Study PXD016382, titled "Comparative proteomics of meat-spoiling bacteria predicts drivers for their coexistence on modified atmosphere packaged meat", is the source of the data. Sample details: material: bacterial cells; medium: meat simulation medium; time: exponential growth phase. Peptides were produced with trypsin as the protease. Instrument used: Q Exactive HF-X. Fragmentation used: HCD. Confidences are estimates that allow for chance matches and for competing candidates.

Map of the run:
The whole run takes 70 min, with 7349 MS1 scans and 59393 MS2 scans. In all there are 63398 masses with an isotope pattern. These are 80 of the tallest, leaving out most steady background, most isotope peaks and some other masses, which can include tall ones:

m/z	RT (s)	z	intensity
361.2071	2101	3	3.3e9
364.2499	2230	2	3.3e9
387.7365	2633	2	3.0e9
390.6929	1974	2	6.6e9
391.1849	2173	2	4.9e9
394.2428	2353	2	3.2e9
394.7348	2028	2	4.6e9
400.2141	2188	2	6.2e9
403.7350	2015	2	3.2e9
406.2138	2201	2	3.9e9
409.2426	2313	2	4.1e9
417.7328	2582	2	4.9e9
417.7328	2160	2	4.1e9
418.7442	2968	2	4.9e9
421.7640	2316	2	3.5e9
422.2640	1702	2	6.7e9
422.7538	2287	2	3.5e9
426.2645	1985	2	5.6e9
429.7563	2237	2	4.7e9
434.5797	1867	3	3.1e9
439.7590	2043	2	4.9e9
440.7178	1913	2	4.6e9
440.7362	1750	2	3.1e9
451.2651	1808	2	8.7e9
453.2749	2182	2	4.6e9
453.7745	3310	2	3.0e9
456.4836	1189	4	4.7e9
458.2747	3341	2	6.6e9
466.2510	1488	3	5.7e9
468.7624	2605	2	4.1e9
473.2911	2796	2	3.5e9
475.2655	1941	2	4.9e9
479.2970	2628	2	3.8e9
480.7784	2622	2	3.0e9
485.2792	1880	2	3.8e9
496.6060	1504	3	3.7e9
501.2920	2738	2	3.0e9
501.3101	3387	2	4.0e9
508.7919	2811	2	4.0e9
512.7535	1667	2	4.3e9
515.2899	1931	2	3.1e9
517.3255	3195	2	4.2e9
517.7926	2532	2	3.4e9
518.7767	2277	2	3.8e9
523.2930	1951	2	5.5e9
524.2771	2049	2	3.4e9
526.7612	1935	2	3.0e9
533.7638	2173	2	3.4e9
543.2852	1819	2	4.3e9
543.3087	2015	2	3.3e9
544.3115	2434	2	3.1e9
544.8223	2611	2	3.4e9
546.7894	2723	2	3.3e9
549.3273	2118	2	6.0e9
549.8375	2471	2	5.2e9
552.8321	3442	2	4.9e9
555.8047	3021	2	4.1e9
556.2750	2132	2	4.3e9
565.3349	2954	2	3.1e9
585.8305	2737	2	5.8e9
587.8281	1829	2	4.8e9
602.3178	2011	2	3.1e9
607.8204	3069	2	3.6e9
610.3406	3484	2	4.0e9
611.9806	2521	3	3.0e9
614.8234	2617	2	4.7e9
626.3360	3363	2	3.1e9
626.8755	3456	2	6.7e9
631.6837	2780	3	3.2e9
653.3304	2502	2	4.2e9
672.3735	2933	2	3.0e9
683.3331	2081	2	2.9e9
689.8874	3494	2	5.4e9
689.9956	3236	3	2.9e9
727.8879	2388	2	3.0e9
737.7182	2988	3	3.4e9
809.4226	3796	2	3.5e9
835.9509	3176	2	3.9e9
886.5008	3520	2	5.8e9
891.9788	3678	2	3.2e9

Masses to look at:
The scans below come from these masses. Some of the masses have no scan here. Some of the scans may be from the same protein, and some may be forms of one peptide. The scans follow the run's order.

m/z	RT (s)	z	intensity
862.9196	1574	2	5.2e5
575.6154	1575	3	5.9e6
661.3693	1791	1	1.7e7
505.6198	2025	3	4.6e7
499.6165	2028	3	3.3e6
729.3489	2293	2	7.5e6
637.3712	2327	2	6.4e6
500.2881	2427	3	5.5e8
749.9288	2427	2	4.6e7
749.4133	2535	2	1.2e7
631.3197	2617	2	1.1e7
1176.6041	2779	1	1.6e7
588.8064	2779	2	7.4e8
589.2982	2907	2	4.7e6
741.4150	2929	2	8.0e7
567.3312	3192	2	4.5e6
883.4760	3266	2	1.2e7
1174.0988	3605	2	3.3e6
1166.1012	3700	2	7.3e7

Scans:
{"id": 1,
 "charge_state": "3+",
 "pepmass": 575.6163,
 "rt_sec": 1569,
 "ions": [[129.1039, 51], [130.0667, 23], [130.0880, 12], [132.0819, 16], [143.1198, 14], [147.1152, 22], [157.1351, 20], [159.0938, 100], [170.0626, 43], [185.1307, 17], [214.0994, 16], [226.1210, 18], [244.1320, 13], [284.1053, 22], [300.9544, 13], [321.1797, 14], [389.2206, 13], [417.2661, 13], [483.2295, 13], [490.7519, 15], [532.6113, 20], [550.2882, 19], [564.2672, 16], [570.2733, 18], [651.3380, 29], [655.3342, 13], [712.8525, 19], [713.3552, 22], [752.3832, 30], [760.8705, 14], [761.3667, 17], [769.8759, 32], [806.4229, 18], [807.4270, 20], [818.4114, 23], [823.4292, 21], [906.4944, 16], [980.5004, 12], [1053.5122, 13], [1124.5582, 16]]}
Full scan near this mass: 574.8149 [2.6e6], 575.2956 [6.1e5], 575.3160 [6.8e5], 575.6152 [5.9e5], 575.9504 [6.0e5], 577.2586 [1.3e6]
Matches:
* WNN[Deamidated]GKATEATTTQSSK [fairly confident, 90%]
Fragment ions: y_1-H2O at 129.1039; y_1-NH3 at 130.0880; y_1 at 147.1152; immonium W at 159.0938; b_2-NH3 at 284.1053; y_3 at 321.1797; y_5 at 550.2882; y_6 at 651.3380; y_13(2+) at 655.3342; y_14(2+) at 712.8525; y_14(2+) iso1 at 713.3552; y_7 at 752.3832; y_15-H2O(2+) at 760.8705; y_15-NH3(2+) at 761.3667; y_15(2+) at 769.8759; y_8 at 823.4292; y_10 at 1053.5122; y_11 at 1124.5582

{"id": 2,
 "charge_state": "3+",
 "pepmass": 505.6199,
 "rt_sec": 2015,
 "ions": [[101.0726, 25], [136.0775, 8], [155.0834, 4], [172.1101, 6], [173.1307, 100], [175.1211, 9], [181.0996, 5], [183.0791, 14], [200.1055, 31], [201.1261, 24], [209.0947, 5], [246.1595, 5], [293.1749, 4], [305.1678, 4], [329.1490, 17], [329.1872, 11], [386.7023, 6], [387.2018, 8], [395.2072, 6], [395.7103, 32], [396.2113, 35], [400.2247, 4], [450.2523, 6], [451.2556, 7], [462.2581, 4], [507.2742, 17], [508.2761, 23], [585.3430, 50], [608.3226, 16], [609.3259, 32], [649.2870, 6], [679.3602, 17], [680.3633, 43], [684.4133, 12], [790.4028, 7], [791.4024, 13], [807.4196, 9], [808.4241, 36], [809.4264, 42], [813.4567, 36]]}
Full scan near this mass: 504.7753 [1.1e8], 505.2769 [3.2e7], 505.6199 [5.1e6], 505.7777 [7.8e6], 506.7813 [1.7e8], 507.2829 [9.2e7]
Matches:
* QPDQIVTM[Oxidation]TKPLK [tentative, 60%]
* none of these [tentative, 40%]
Fragment ions: a_1 at 101.0726; b_2-NH3 at 209.0947

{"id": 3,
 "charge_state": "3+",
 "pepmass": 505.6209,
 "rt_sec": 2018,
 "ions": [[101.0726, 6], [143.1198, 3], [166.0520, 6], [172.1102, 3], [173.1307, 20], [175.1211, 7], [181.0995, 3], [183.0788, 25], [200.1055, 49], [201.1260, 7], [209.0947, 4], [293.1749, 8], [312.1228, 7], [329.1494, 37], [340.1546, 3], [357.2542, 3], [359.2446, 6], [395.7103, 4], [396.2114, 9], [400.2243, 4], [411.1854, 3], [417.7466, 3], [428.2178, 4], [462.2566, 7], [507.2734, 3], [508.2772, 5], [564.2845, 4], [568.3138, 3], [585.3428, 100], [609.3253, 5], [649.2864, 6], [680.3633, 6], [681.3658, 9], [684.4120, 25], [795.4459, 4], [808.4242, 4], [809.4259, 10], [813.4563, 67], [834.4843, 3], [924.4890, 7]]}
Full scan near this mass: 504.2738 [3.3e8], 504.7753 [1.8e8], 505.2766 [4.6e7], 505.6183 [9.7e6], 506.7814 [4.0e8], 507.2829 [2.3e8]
Matches:
* QPDQIVTM[Oxidation]TKPLK [tentative, 60%]
* none of these [tentative, 40%]
Fragment ions: a_1 at 101.0726; b_2-NH3 at 209.0947; y_3 at 357.2542; y_7(2+) at 417.7466; b_5-H2O at 564.2845; b_6 at 681.3658; y_7 at 834.4843

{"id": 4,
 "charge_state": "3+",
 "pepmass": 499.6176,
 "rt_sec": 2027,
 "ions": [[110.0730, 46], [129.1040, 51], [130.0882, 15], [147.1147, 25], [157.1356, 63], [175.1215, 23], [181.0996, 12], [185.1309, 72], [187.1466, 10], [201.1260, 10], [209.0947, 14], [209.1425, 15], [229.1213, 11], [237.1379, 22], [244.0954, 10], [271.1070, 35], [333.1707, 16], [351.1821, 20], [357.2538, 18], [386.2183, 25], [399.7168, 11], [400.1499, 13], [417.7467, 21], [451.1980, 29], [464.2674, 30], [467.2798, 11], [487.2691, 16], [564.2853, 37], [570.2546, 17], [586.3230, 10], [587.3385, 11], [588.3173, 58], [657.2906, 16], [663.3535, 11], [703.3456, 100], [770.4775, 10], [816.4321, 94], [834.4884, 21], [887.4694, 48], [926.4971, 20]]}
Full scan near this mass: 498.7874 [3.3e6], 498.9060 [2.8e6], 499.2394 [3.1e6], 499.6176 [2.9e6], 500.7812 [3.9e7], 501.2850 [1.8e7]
Matches:
* QPD[Dehydrated]QIVTM[Oxidation]TKPLK [doubtful, 35%]
* none of these [leaning, 65%]
Fragment ions: y_1-H2O at 129.1040; y_1-NH3 at 130.0882; y_1 at 147.1147; b_2-NH3 at 209.0947; y_3 at 357.2538; y_7(2+) at 417.7467; b_4 at 451.1980; y_8(2+) at 467.2798; b_5 at 564.2853; b_6 at 663.3535; y_7 at 834.4884

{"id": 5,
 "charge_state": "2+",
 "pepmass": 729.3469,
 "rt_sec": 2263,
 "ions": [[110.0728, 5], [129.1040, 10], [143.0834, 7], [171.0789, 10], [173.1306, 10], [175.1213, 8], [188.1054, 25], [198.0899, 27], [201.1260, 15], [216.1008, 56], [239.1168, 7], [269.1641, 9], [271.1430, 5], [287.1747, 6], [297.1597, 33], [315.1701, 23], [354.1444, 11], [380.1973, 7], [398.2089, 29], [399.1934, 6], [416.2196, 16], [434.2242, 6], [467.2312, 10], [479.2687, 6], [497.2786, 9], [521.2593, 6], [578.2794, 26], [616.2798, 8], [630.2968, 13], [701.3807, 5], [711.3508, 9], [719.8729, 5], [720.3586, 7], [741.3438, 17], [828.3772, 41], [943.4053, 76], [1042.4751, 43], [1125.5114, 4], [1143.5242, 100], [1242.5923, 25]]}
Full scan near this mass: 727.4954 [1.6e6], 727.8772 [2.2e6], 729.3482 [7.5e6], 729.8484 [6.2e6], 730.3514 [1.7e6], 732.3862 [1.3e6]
Matches:
* NTVTVDSYGSGMAR [confident, 99%]
Fragment ions: TV-CO internal at 173.1306; y_1 at 175.1213; a_2 at 188.1054; b_2-H2O at 198.0899; TV internal at 201.1260; b_2 at 216.1008; a_3 at 287.1747; b_3-H2O at 297.1597; b_3 at 315.1701; b_4-H2O at 398.2089; b_4-NH3 at 399.1934; b_4 at 416.2196; y_4 at 434.2242; b_5-H2O at 497.2786; y_5 at 521.2593; y_6 at 578.2794; y_7 at 741.3438; y_8 at 828.3772; y_9 at 943.4053; y_10 at 1042.4751; y_11-H2O at 1125.5114; y_11 at 1143.5242; y_12 at 1242.5923

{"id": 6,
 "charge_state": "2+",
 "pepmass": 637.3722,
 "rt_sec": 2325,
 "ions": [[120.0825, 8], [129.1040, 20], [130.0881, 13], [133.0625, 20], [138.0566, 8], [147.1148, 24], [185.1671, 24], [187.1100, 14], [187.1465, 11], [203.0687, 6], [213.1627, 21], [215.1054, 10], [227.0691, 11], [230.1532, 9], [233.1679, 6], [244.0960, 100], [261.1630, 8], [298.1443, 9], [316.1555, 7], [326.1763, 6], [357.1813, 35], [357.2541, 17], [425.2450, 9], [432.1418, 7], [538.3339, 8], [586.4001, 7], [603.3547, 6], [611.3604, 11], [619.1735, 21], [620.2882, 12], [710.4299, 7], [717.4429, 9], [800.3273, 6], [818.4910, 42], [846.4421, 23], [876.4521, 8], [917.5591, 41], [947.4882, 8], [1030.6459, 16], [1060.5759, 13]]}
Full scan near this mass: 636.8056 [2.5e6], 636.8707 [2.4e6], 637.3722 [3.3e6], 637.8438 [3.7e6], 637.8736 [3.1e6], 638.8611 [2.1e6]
Matches:
* DQIVTMTKPLK [confident, 99%]
Fragment ions: y_1-H2O at 129.1040; y_1-NH3 at 130.0881; y_1 at 147.1148; IV-CO internal at 185.1671; IV internal at 213.1627; b_2-NH3 at 227.0691; TK internal at 230.1532; b_2 at 244.0960; b_3 at 357.1813; y_3 at 357.2541; y_5 at 586.4001; y_6 at 717.4429; y_7 at 818.4910; y_8 at 917.5591; y_9 at 1030.6459

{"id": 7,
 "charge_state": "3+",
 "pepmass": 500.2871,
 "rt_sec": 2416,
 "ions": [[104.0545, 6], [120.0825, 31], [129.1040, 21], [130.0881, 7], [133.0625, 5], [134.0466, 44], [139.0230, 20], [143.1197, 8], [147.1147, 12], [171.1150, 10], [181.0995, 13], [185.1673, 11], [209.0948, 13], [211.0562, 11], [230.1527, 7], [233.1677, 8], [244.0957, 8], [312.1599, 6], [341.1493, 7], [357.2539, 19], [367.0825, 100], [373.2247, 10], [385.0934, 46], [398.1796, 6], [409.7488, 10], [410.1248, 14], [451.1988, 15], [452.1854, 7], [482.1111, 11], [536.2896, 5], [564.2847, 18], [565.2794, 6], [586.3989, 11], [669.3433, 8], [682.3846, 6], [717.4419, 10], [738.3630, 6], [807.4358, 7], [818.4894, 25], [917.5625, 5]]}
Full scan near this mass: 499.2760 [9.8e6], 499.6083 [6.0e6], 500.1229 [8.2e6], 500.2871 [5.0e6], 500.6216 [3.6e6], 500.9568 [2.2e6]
Compared with scan 6, this peptide measures about 225.11 Da heavier. Shared peaks include that scan's y_1, y_3, y_5, y_6, y_7 and y_8.
Matches:
* QPDQIVTMTKPLK [confident, 99%]
Fragment ions: immonium M at 104.0545; y_1-H2O at 129.1040; y_1-NH3 at 130.0881; y_1 at 147.1147; b_2-NH3 at 209.0948; b_3 at 341.1493; y_3 at 357.2539; y_7(2+) at 409.7488; b_4-H2O at 451.1988; b_4-NH3 at 452.1854; b_5-H2O at 564.2847; y_5 at 586.3989; y_6 at 717.4419; y_7 at 818.4894; y_8 at 917.5625

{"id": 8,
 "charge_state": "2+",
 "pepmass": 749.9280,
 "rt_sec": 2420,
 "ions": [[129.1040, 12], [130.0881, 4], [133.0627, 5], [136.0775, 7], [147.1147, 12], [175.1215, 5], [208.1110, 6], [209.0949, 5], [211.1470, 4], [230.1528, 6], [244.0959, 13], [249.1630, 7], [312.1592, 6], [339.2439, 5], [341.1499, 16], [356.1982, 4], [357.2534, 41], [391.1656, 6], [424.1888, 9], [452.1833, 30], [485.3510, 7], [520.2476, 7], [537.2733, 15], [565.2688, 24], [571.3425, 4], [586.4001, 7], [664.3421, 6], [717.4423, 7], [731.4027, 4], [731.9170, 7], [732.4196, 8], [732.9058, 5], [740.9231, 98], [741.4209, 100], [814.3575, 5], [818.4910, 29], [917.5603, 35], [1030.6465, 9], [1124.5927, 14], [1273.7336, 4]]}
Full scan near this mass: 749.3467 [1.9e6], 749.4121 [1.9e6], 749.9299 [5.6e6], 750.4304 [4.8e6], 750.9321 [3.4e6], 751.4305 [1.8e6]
Same neutral mass as scan 7, in a different charge state and at about the same time. Shared peaks include that scan's b_3, y_1, y_3, y_5, y_6, y_7 and y_8.
Matches:
* QPDQIVTMTKPLK [confident, 99%]
Fragment ions: y_1-H2O at 129.1040; y_1-NH3 at 130.0881; y_1 at 147.1147; b_2-H2O at 208.1110; b_2-NH3 at 209.0949; PL internal at 211.1470; TK internal at 230.1528; DQ internal at 244.0959; y_3-H2O at 339.2439; b_3 at 341.1499; y_3 at 357.2534; b_4-NH3 at 452.1833; y_4 at 485.3510; b_5-NH3 at 565.2688; y_10-NH3(2+) at 571.3425; y_5 at 586.4001; b_6-NH3 at 664.3421; y_6 at 717.4423; p-H2O(2+) at 740.9231; p-NH3(2+) at 741.4209; y_7 at 818.4910; y_8 at 917.5603; y_9 at 1030.6465; b_10-H2O at 1124.5927; y_11 at 1273.7336

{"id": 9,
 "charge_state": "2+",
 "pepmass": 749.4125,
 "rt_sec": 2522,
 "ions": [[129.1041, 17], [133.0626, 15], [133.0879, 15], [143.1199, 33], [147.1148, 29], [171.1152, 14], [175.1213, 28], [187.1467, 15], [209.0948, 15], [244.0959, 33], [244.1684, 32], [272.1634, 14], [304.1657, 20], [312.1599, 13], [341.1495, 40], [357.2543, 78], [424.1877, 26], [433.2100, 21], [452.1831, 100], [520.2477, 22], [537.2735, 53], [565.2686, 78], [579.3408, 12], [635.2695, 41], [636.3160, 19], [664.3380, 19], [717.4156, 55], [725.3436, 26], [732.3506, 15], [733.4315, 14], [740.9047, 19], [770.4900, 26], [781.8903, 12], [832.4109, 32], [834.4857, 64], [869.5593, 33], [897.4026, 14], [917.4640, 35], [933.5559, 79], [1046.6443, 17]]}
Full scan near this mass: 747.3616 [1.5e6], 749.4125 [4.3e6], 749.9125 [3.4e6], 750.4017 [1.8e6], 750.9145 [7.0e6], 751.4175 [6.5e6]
Matches:
* [Gln->pyro-Glu]-QPDQIVTM[Oxidation]TKPLK [confident, 99%]
Fragment ions: y_1-H2O at 129.1041; y_1 at 147.1148; b_2 at 209.0948; DQ internal at 244.0959; PDQ internal at 341.1495; y_3 at 357.2543; a_4 at 424.1877; b_4 at 452.1831; a_5 at 537.2735; b_5 at 565.2686; y_10-NH3(2+) at 579.3408; b_6 at 664.3380; p-CH4SO(2+) at 717.4156; y_6 at 733.4315; p-NH3(2+) at 740.9047; y_7-CH4SO at 770.4900; y_7 at 834.4857; y_8-CH4SO at 869.5593; y_8 at 933.5559; y_9 at 1046.6443

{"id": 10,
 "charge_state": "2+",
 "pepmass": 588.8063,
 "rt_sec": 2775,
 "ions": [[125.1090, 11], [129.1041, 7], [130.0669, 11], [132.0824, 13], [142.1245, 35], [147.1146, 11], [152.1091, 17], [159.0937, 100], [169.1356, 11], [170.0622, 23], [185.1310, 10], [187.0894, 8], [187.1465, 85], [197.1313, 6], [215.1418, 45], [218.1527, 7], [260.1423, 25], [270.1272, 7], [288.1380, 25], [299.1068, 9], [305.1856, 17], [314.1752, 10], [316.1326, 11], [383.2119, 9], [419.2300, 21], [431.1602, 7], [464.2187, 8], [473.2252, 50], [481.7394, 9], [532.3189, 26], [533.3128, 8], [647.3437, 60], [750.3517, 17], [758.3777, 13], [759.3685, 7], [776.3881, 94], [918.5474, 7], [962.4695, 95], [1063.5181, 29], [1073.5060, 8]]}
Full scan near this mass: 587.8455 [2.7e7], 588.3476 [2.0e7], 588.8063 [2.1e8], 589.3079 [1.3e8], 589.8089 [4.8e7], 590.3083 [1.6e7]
Matches:
* LTWEDLNSAK [confident, 99%]
Fragment ions: y_1-H2O at 129.1041; y_1 at 147.1146; immonium W at 159.0937; a_2 at 187.1465; b_2-H2O at 197.1313; b_2 at 215.1418; y_2 at 218.1527; TW-CO internal at 260.1423; TW-H2O internal at 270.1272; TW internal at 288.1380; y_3 at 305.1856; WE internal at 316.1326; b_3-H2O at 383.2119; y_4 at 419.2300; WED internal at 431.1602; y_8-NH3(2+) at 473.2252; y_8(2+) at 481.7394; y_5 at 532.3189; y_6 at 647.3437; b_6 at 758.3777; y_7-NH3 at 759.3685; y_7 at 776.3881; y_8 at 962.4695; y_9 at 1063.5181

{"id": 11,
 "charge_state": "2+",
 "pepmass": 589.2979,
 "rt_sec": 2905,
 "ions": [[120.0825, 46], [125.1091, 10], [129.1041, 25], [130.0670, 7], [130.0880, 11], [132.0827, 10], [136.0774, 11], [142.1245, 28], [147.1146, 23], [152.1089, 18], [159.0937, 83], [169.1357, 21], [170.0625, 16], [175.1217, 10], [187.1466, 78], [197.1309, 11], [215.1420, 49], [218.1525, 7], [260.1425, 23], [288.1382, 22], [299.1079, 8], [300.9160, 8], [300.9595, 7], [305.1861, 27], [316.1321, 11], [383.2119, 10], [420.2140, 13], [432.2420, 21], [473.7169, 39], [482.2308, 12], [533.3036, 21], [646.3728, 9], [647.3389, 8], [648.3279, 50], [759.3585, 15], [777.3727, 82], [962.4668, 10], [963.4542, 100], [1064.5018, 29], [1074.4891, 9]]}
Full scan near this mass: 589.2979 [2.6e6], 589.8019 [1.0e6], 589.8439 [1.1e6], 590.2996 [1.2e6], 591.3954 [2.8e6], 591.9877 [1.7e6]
Compared with scan 10, the neutral mass is about 0.98 Da heavier. Shared peaks include scan 10's b_2, y_1, y_2 and y_3. Moved by the same mass: that scan's y_4 to 420.2140, y_5 to 533.3036, y_6 to 648.3279, y_7 to 777.3727, y_8 to 963.4542.
Matches:
* LTWEDLN[Deamidated]SAK [confident, 99%]
Fragment ions: y_1-H2O at 129.1041; y_1-NH3 at 130.0880; y_1 at 147.1146; immonium W at 159.0937; a_2 at 187.1466; b_2-H2O at 197.1309; b_2 at 215.1420; y_2 at 218.1525; TW-CO internal at 260.1425; TW internal at 288.1382; y_3 at 305.1861; WE internal at 316.1321; b_3-H2O at 383.2119; y_4 at 420.2140; y_8-NH3(2+) at 473.7169; y_8(2+) at 482.2308; y_5 at 533.3036; y_6 at 648.3279; y_7-H2O at 759.3585; y_7 at 777.3727; y_8 at 963.4542; y_9 at 1064.5018

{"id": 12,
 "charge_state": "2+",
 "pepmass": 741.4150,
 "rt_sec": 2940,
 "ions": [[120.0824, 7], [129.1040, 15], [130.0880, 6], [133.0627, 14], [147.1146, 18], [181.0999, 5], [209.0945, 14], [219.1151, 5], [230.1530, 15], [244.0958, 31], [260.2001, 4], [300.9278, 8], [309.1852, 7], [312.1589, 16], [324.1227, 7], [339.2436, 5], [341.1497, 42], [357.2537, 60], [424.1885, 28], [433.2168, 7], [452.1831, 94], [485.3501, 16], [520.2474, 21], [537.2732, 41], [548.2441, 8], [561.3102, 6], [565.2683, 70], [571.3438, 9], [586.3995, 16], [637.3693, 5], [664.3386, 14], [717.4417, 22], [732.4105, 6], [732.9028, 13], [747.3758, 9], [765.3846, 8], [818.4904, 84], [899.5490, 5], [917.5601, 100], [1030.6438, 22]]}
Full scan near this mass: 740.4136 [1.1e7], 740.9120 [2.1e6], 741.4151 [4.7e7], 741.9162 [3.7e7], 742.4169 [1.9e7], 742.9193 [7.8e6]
Compared with scan 9, the neutral mass is about 16.00 Da lighter. Recurring here: that scan's b_2, b_4, b_5, b_6, y_1 and y_3. Moved by the same mass: scan 9's y_6 to 717.4417, y_7 to 818.4904, y_8 to 917.5601, y_9 to 1030.6438.
Matches:
* [Gln->pyro-Glu]-QPDQIVTMTKPLK [confident, 99%]
Fragment ions: y_1-H2O at 129.1040; y_1-NH3 at 130.0880; y_1 at 147.1146; a_2 at 181.0999; b_2 at 209.0945; TK internal at 230.1530; DQ internal at 244.0958; y_2 at 260.2001; b_3 at 324.1227; y_3-H2O at 339.2436; PDQ internal at 341.1497; y_3 at 357.2537; a_4 at 424.1885; VTMT internal at 433.2168; b_4 at 452.1831; y_4 at 485.3501; a_5 at 537.2732; b_5-NH3 at 548.2441; b_5 at 565.2683; y_10-NH3(2+) at 571.3438; y_5 at 586.3995; y_11(2+) at 637.3693; b_6 at 664.3386; y_6 at 717.4417; p-H2O(2+) at 732.4105; p-NH3(2+) at 732.9028; b_7-H2O at 747.3758; b_7 at 765.3846; y_7 at 818.4904; y_8-H2O at 899.5490; y_8 at 917.5601; y_9 at 1030.6438

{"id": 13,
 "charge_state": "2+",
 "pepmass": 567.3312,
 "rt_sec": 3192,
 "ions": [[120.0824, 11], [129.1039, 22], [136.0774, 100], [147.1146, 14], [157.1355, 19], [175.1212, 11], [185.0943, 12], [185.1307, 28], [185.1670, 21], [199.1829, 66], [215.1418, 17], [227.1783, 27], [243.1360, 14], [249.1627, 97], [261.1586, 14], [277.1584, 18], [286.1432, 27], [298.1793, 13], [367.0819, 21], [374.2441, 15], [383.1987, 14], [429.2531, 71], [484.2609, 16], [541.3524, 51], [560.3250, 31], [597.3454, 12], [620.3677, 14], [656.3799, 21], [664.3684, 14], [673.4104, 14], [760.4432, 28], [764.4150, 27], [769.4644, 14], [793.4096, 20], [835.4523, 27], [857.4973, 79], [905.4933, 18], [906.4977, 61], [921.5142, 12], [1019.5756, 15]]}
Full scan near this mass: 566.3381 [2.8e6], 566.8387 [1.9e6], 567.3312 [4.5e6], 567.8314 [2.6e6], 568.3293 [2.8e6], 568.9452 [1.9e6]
Matches:
* IYPSLWLNK [confident, 99%]
Fragment ions: y_1-H2O at 129.1039; immonium Y at 136.0774; y_1 at 147.1146; PS internal at 185.0943; a_2 at 249.1627; y_2 at 261.1586; b_2 at 277.1584; PSL internal at 298.1793; y_3 at 374.2441; y_7(2+) at 429.2531; PSLW internal at 484.2609; y_4 at 560.3250; PSLWL internal at 597.3454; y_5-NH3 at 656.3799; y_5 at 673.4104; y_6 at 760.4432; y_7 at 857.4973

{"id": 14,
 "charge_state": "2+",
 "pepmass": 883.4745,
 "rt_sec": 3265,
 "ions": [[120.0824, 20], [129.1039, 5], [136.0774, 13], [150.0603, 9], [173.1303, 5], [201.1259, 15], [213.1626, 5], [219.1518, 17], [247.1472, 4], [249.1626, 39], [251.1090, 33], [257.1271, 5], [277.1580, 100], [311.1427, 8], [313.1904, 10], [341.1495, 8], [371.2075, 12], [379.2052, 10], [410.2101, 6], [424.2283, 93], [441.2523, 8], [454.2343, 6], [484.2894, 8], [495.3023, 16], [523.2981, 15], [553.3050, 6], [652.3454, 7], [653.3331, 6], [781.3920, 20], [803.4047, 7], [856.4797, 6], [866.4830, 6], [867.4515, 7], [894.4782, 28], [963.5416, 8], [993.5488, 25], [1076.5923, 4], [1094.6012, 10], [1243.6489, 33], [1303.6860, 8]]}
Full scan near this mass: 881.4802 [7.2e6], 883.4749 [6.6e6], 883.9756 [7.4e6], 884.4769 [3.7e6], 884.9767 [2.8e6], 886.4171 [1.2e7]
Matches:
* IYFVPSKQPDQIVTM [confident, 99%]
Fragment ions: immonium F at 120.0824; immonium Y at 136.0774; y_1 at 150.0603; VT-CO internal at 173.1303; VT internal at 201.1259; IV internal at 213.1626; FV-CO internal at 219.1518; FV internal at 247.1472; a_2 at 249.1626; y_2 at 251.1090; b_2 at 277.1580; YF internal at 311.1427; PSK internal at 313.1904; QPD internal at 341.1495; YFV internal at 410.2101; b_3 at 424.2283; PSKQ internal at 441.2523; PDQI internal at 454.2343; a_4 at 495.3023; b_4 at 523.2981; PDQIV internal at 553.3050; b_11(2+) at 652.3454; PSKQPD internal at 653.3331; y_7 at 803.4047; b_8 at 963.5416; y_11 at 1243.6489; b_11 at 1303.6860

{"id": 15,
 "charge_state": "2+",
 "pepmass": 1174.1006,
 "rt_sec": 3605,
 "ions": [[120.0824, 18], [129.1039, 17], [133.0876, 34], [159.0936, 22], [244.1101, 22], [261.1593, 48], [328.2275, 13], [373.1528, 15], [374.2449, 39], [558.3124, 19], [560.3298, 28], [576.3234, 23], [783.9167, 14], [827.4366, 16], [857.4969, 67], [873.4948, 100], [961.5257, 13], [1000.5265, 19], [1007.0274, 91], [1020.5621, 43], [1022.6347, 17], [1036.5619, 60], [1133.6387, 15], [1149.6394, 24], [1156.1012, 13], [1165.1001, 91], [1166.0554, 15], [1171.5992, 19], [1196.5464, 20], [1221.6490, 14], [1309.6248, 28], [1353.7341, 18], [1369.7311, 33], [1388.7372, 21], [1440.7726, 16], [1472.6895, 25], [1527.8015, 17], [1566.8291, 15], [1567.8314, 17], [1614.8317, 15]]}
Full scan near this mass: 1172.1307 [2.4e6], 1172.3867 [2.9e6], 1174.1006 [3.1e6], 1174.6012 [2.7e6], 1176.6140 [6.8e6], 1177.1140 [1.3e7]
Matches:
* WGLSSTTSSAGYIYPSLW[Oxidation]LNK [leaning, 70%]
* none of these [doubtful, 30%]
Fragment ions: y_1-H2O at 129.1039; immonium W at 159.0936; b_2 at 244.1101; y_2 at 261.1593; y_3 at 374.2449; y_4-H2O at 558.3124; y_4 at 576.3234; y_7 at 873.4948; y_8 at 1036.5619; y_9 at 1149.6394; p-H2O(2+) at 1165.1001; y_11 at 1369.7311; y_12 at 1440.7726; y_13 at 1527.8015; y_14 at 1614.8317

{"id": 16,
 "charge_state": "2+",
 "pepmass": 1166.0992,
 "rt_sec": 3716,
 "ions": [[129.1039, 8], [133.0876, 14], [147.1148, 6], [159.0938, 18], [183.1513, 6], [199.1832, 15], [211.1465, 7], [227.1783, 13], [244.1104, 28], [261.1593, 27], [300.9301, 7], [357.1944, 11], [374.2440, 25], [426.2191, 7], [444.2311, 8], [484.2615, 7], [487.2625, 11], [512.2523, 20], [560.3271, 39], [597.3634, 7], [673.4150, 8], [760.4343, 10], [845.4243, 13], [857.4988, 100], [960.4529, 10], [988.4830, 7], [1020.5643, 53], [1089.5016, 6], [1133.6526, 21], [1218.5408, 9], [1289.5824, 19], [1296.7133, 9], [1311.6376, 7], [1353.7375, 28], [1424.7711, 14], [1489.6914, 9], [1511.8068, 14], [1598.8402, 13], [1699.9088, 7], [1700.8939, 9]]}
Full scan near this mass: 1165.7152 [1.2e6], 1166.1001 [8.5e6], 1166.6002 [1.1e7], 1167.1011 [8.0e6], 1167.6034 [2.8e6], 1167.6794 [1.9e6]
Against scan 13, this peptide measures about 1197.54 Da heavier. The peaks in common include that scan's y_1, y_2, y_3, y_4, y_5 and y_7.
Matches:
* WGLSSTTSSAGYIYPSLWLNK [confident, 99%]
Fragment ions: y_1-H2O at 129.1039; y_1 at 147.1148; immonium W at 159.0938; b_2 at 244.1104; y_2 at 261.1593; b_3 at 357.1944; y_3 at 374.2440; b_4-H2O at 426.2191; b_4 at 444.2311; PSLW internal at 484.2615; y_4 at 560.3271; y_5 at 673.4150; y_7 at 857.4988; b_10-H2O at 960.4529; y_8 at 1020.5643; y_9 at 1133.6526; y_10 at 1296.7133; b_13 at 1311.6376; y_11 at 1353.7375; y_12 at 1424.7711; y_13 at 1511.8068; y_14 at 1598.8402

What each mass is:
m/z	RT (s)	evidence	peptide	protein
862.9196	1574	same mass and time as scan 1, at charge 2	WNN[Deamidated]GKATEATTTQSSK	PhnD/SsuA/transferrin family substrate-binding protein (A0A9Q3SWY1)
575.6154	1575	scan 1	WNN[Deamidated]GKATEATTTQSSK	PhnD/SsuA/transferrin family substrate-binding protein (A0A9Q3SWY1)
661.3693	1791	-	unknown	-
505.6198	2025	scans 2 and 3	QPDQIVTM[Oxidation]TKPLK (uncertain)	PhnD/SsuA/transferrin family substrate-binding protein (A0A9Q3SWY1), if the peptide is right
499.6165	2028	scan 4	QPD[Dehydrated]QIVTM[Oxidation]TKPLK (only a guess)	PhnD/SsuA/transferrin family substrate-binding protein (A0A9Q3SWY1), if the peptide is right
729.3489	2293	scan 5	NTVTVDSYGSGMAR	PhnD/SsuA/transferrin family substrate-binding protein (A0A9Q3SWY1)
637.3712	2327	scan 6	DQIVTMTKPLK	PhnD/SsuA/transferrin family substrate-binding protein (A0A9Q3SWY1)
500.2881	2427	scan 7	QPDQIVTMTKPLK	PhnD/SsuA/transferrin family substrate-binding protein (A0A9Q3SWY1)
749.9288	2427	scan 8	QPDQIVTMTKPLK	PhnD/SsuA/transferrin family substrate-binding protein (A0A9Q3SWY1)
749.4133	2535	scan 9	[Gln->pyro-Glu]-QPDQIVTM[Oxidation]TKPLK	PhnD/SsuA/transferrin family substrate-binding protein (A0A9Q3SWY1)
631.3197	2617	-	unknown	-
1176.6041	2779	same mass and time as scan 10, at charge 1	LTWEDLNSAK	PhnD/SsuA/transferrin family substrate-binding protein (A0A9Q3SWY1)
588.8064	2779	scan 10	LTWEDLNSAK	PhnD/SsuA/transferrin family substrate-binding protein (A0A9Q3SWY1)
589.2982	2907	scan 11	LTWEDLN[Deamidated]SAK	PhnD/SsuA/transferrin family substrate-binding protein (A0A9Q3SWY1)
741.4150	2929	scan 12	[Gln->pyro-Glu]-QPDQIVTMTKPLK	PhnD/SsuA/transferrin family substrate-binding protein (A0A9Q3SWY1)
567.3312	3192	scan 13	IYPSLWLNK	PhnD/SsuA/transferrin family substrate-binding protein (A0A9Q3SWY1)
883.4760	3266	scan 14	IYFVPSKQPDQIVTM	PhnD/SsuA/transferrin family substrate-binding protein (A0A9Q3SWY1)
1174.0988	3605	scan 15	WGLSSTTSSAGYIYPSLW[Oxidation]LNK (uncertain)	PhnD/SsuA/transferrin family substrate-binding protein (A0A9Q3SWY1), if the peptide is right
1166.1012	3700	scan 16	WGLSSTTSSAGYIYPSLWLNK	PhnD/SsuA/transferrin family substrate-binding protein (A0A9Q3SWY1)

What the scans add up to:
- Scans 1, 5, 6, 7, 8, 9, 10, 11, 12, 13, 14 and 16: 8 peptides of PhnD/SsuA/transferrin family substrate-binding protein (C122C_0268, A0A9Q3SWY1). These scans cover residues 43-62, 137-152, 178-208 and 219-232 of its 348 residues. Scans 2, 3, 4 and 15 may belong here too.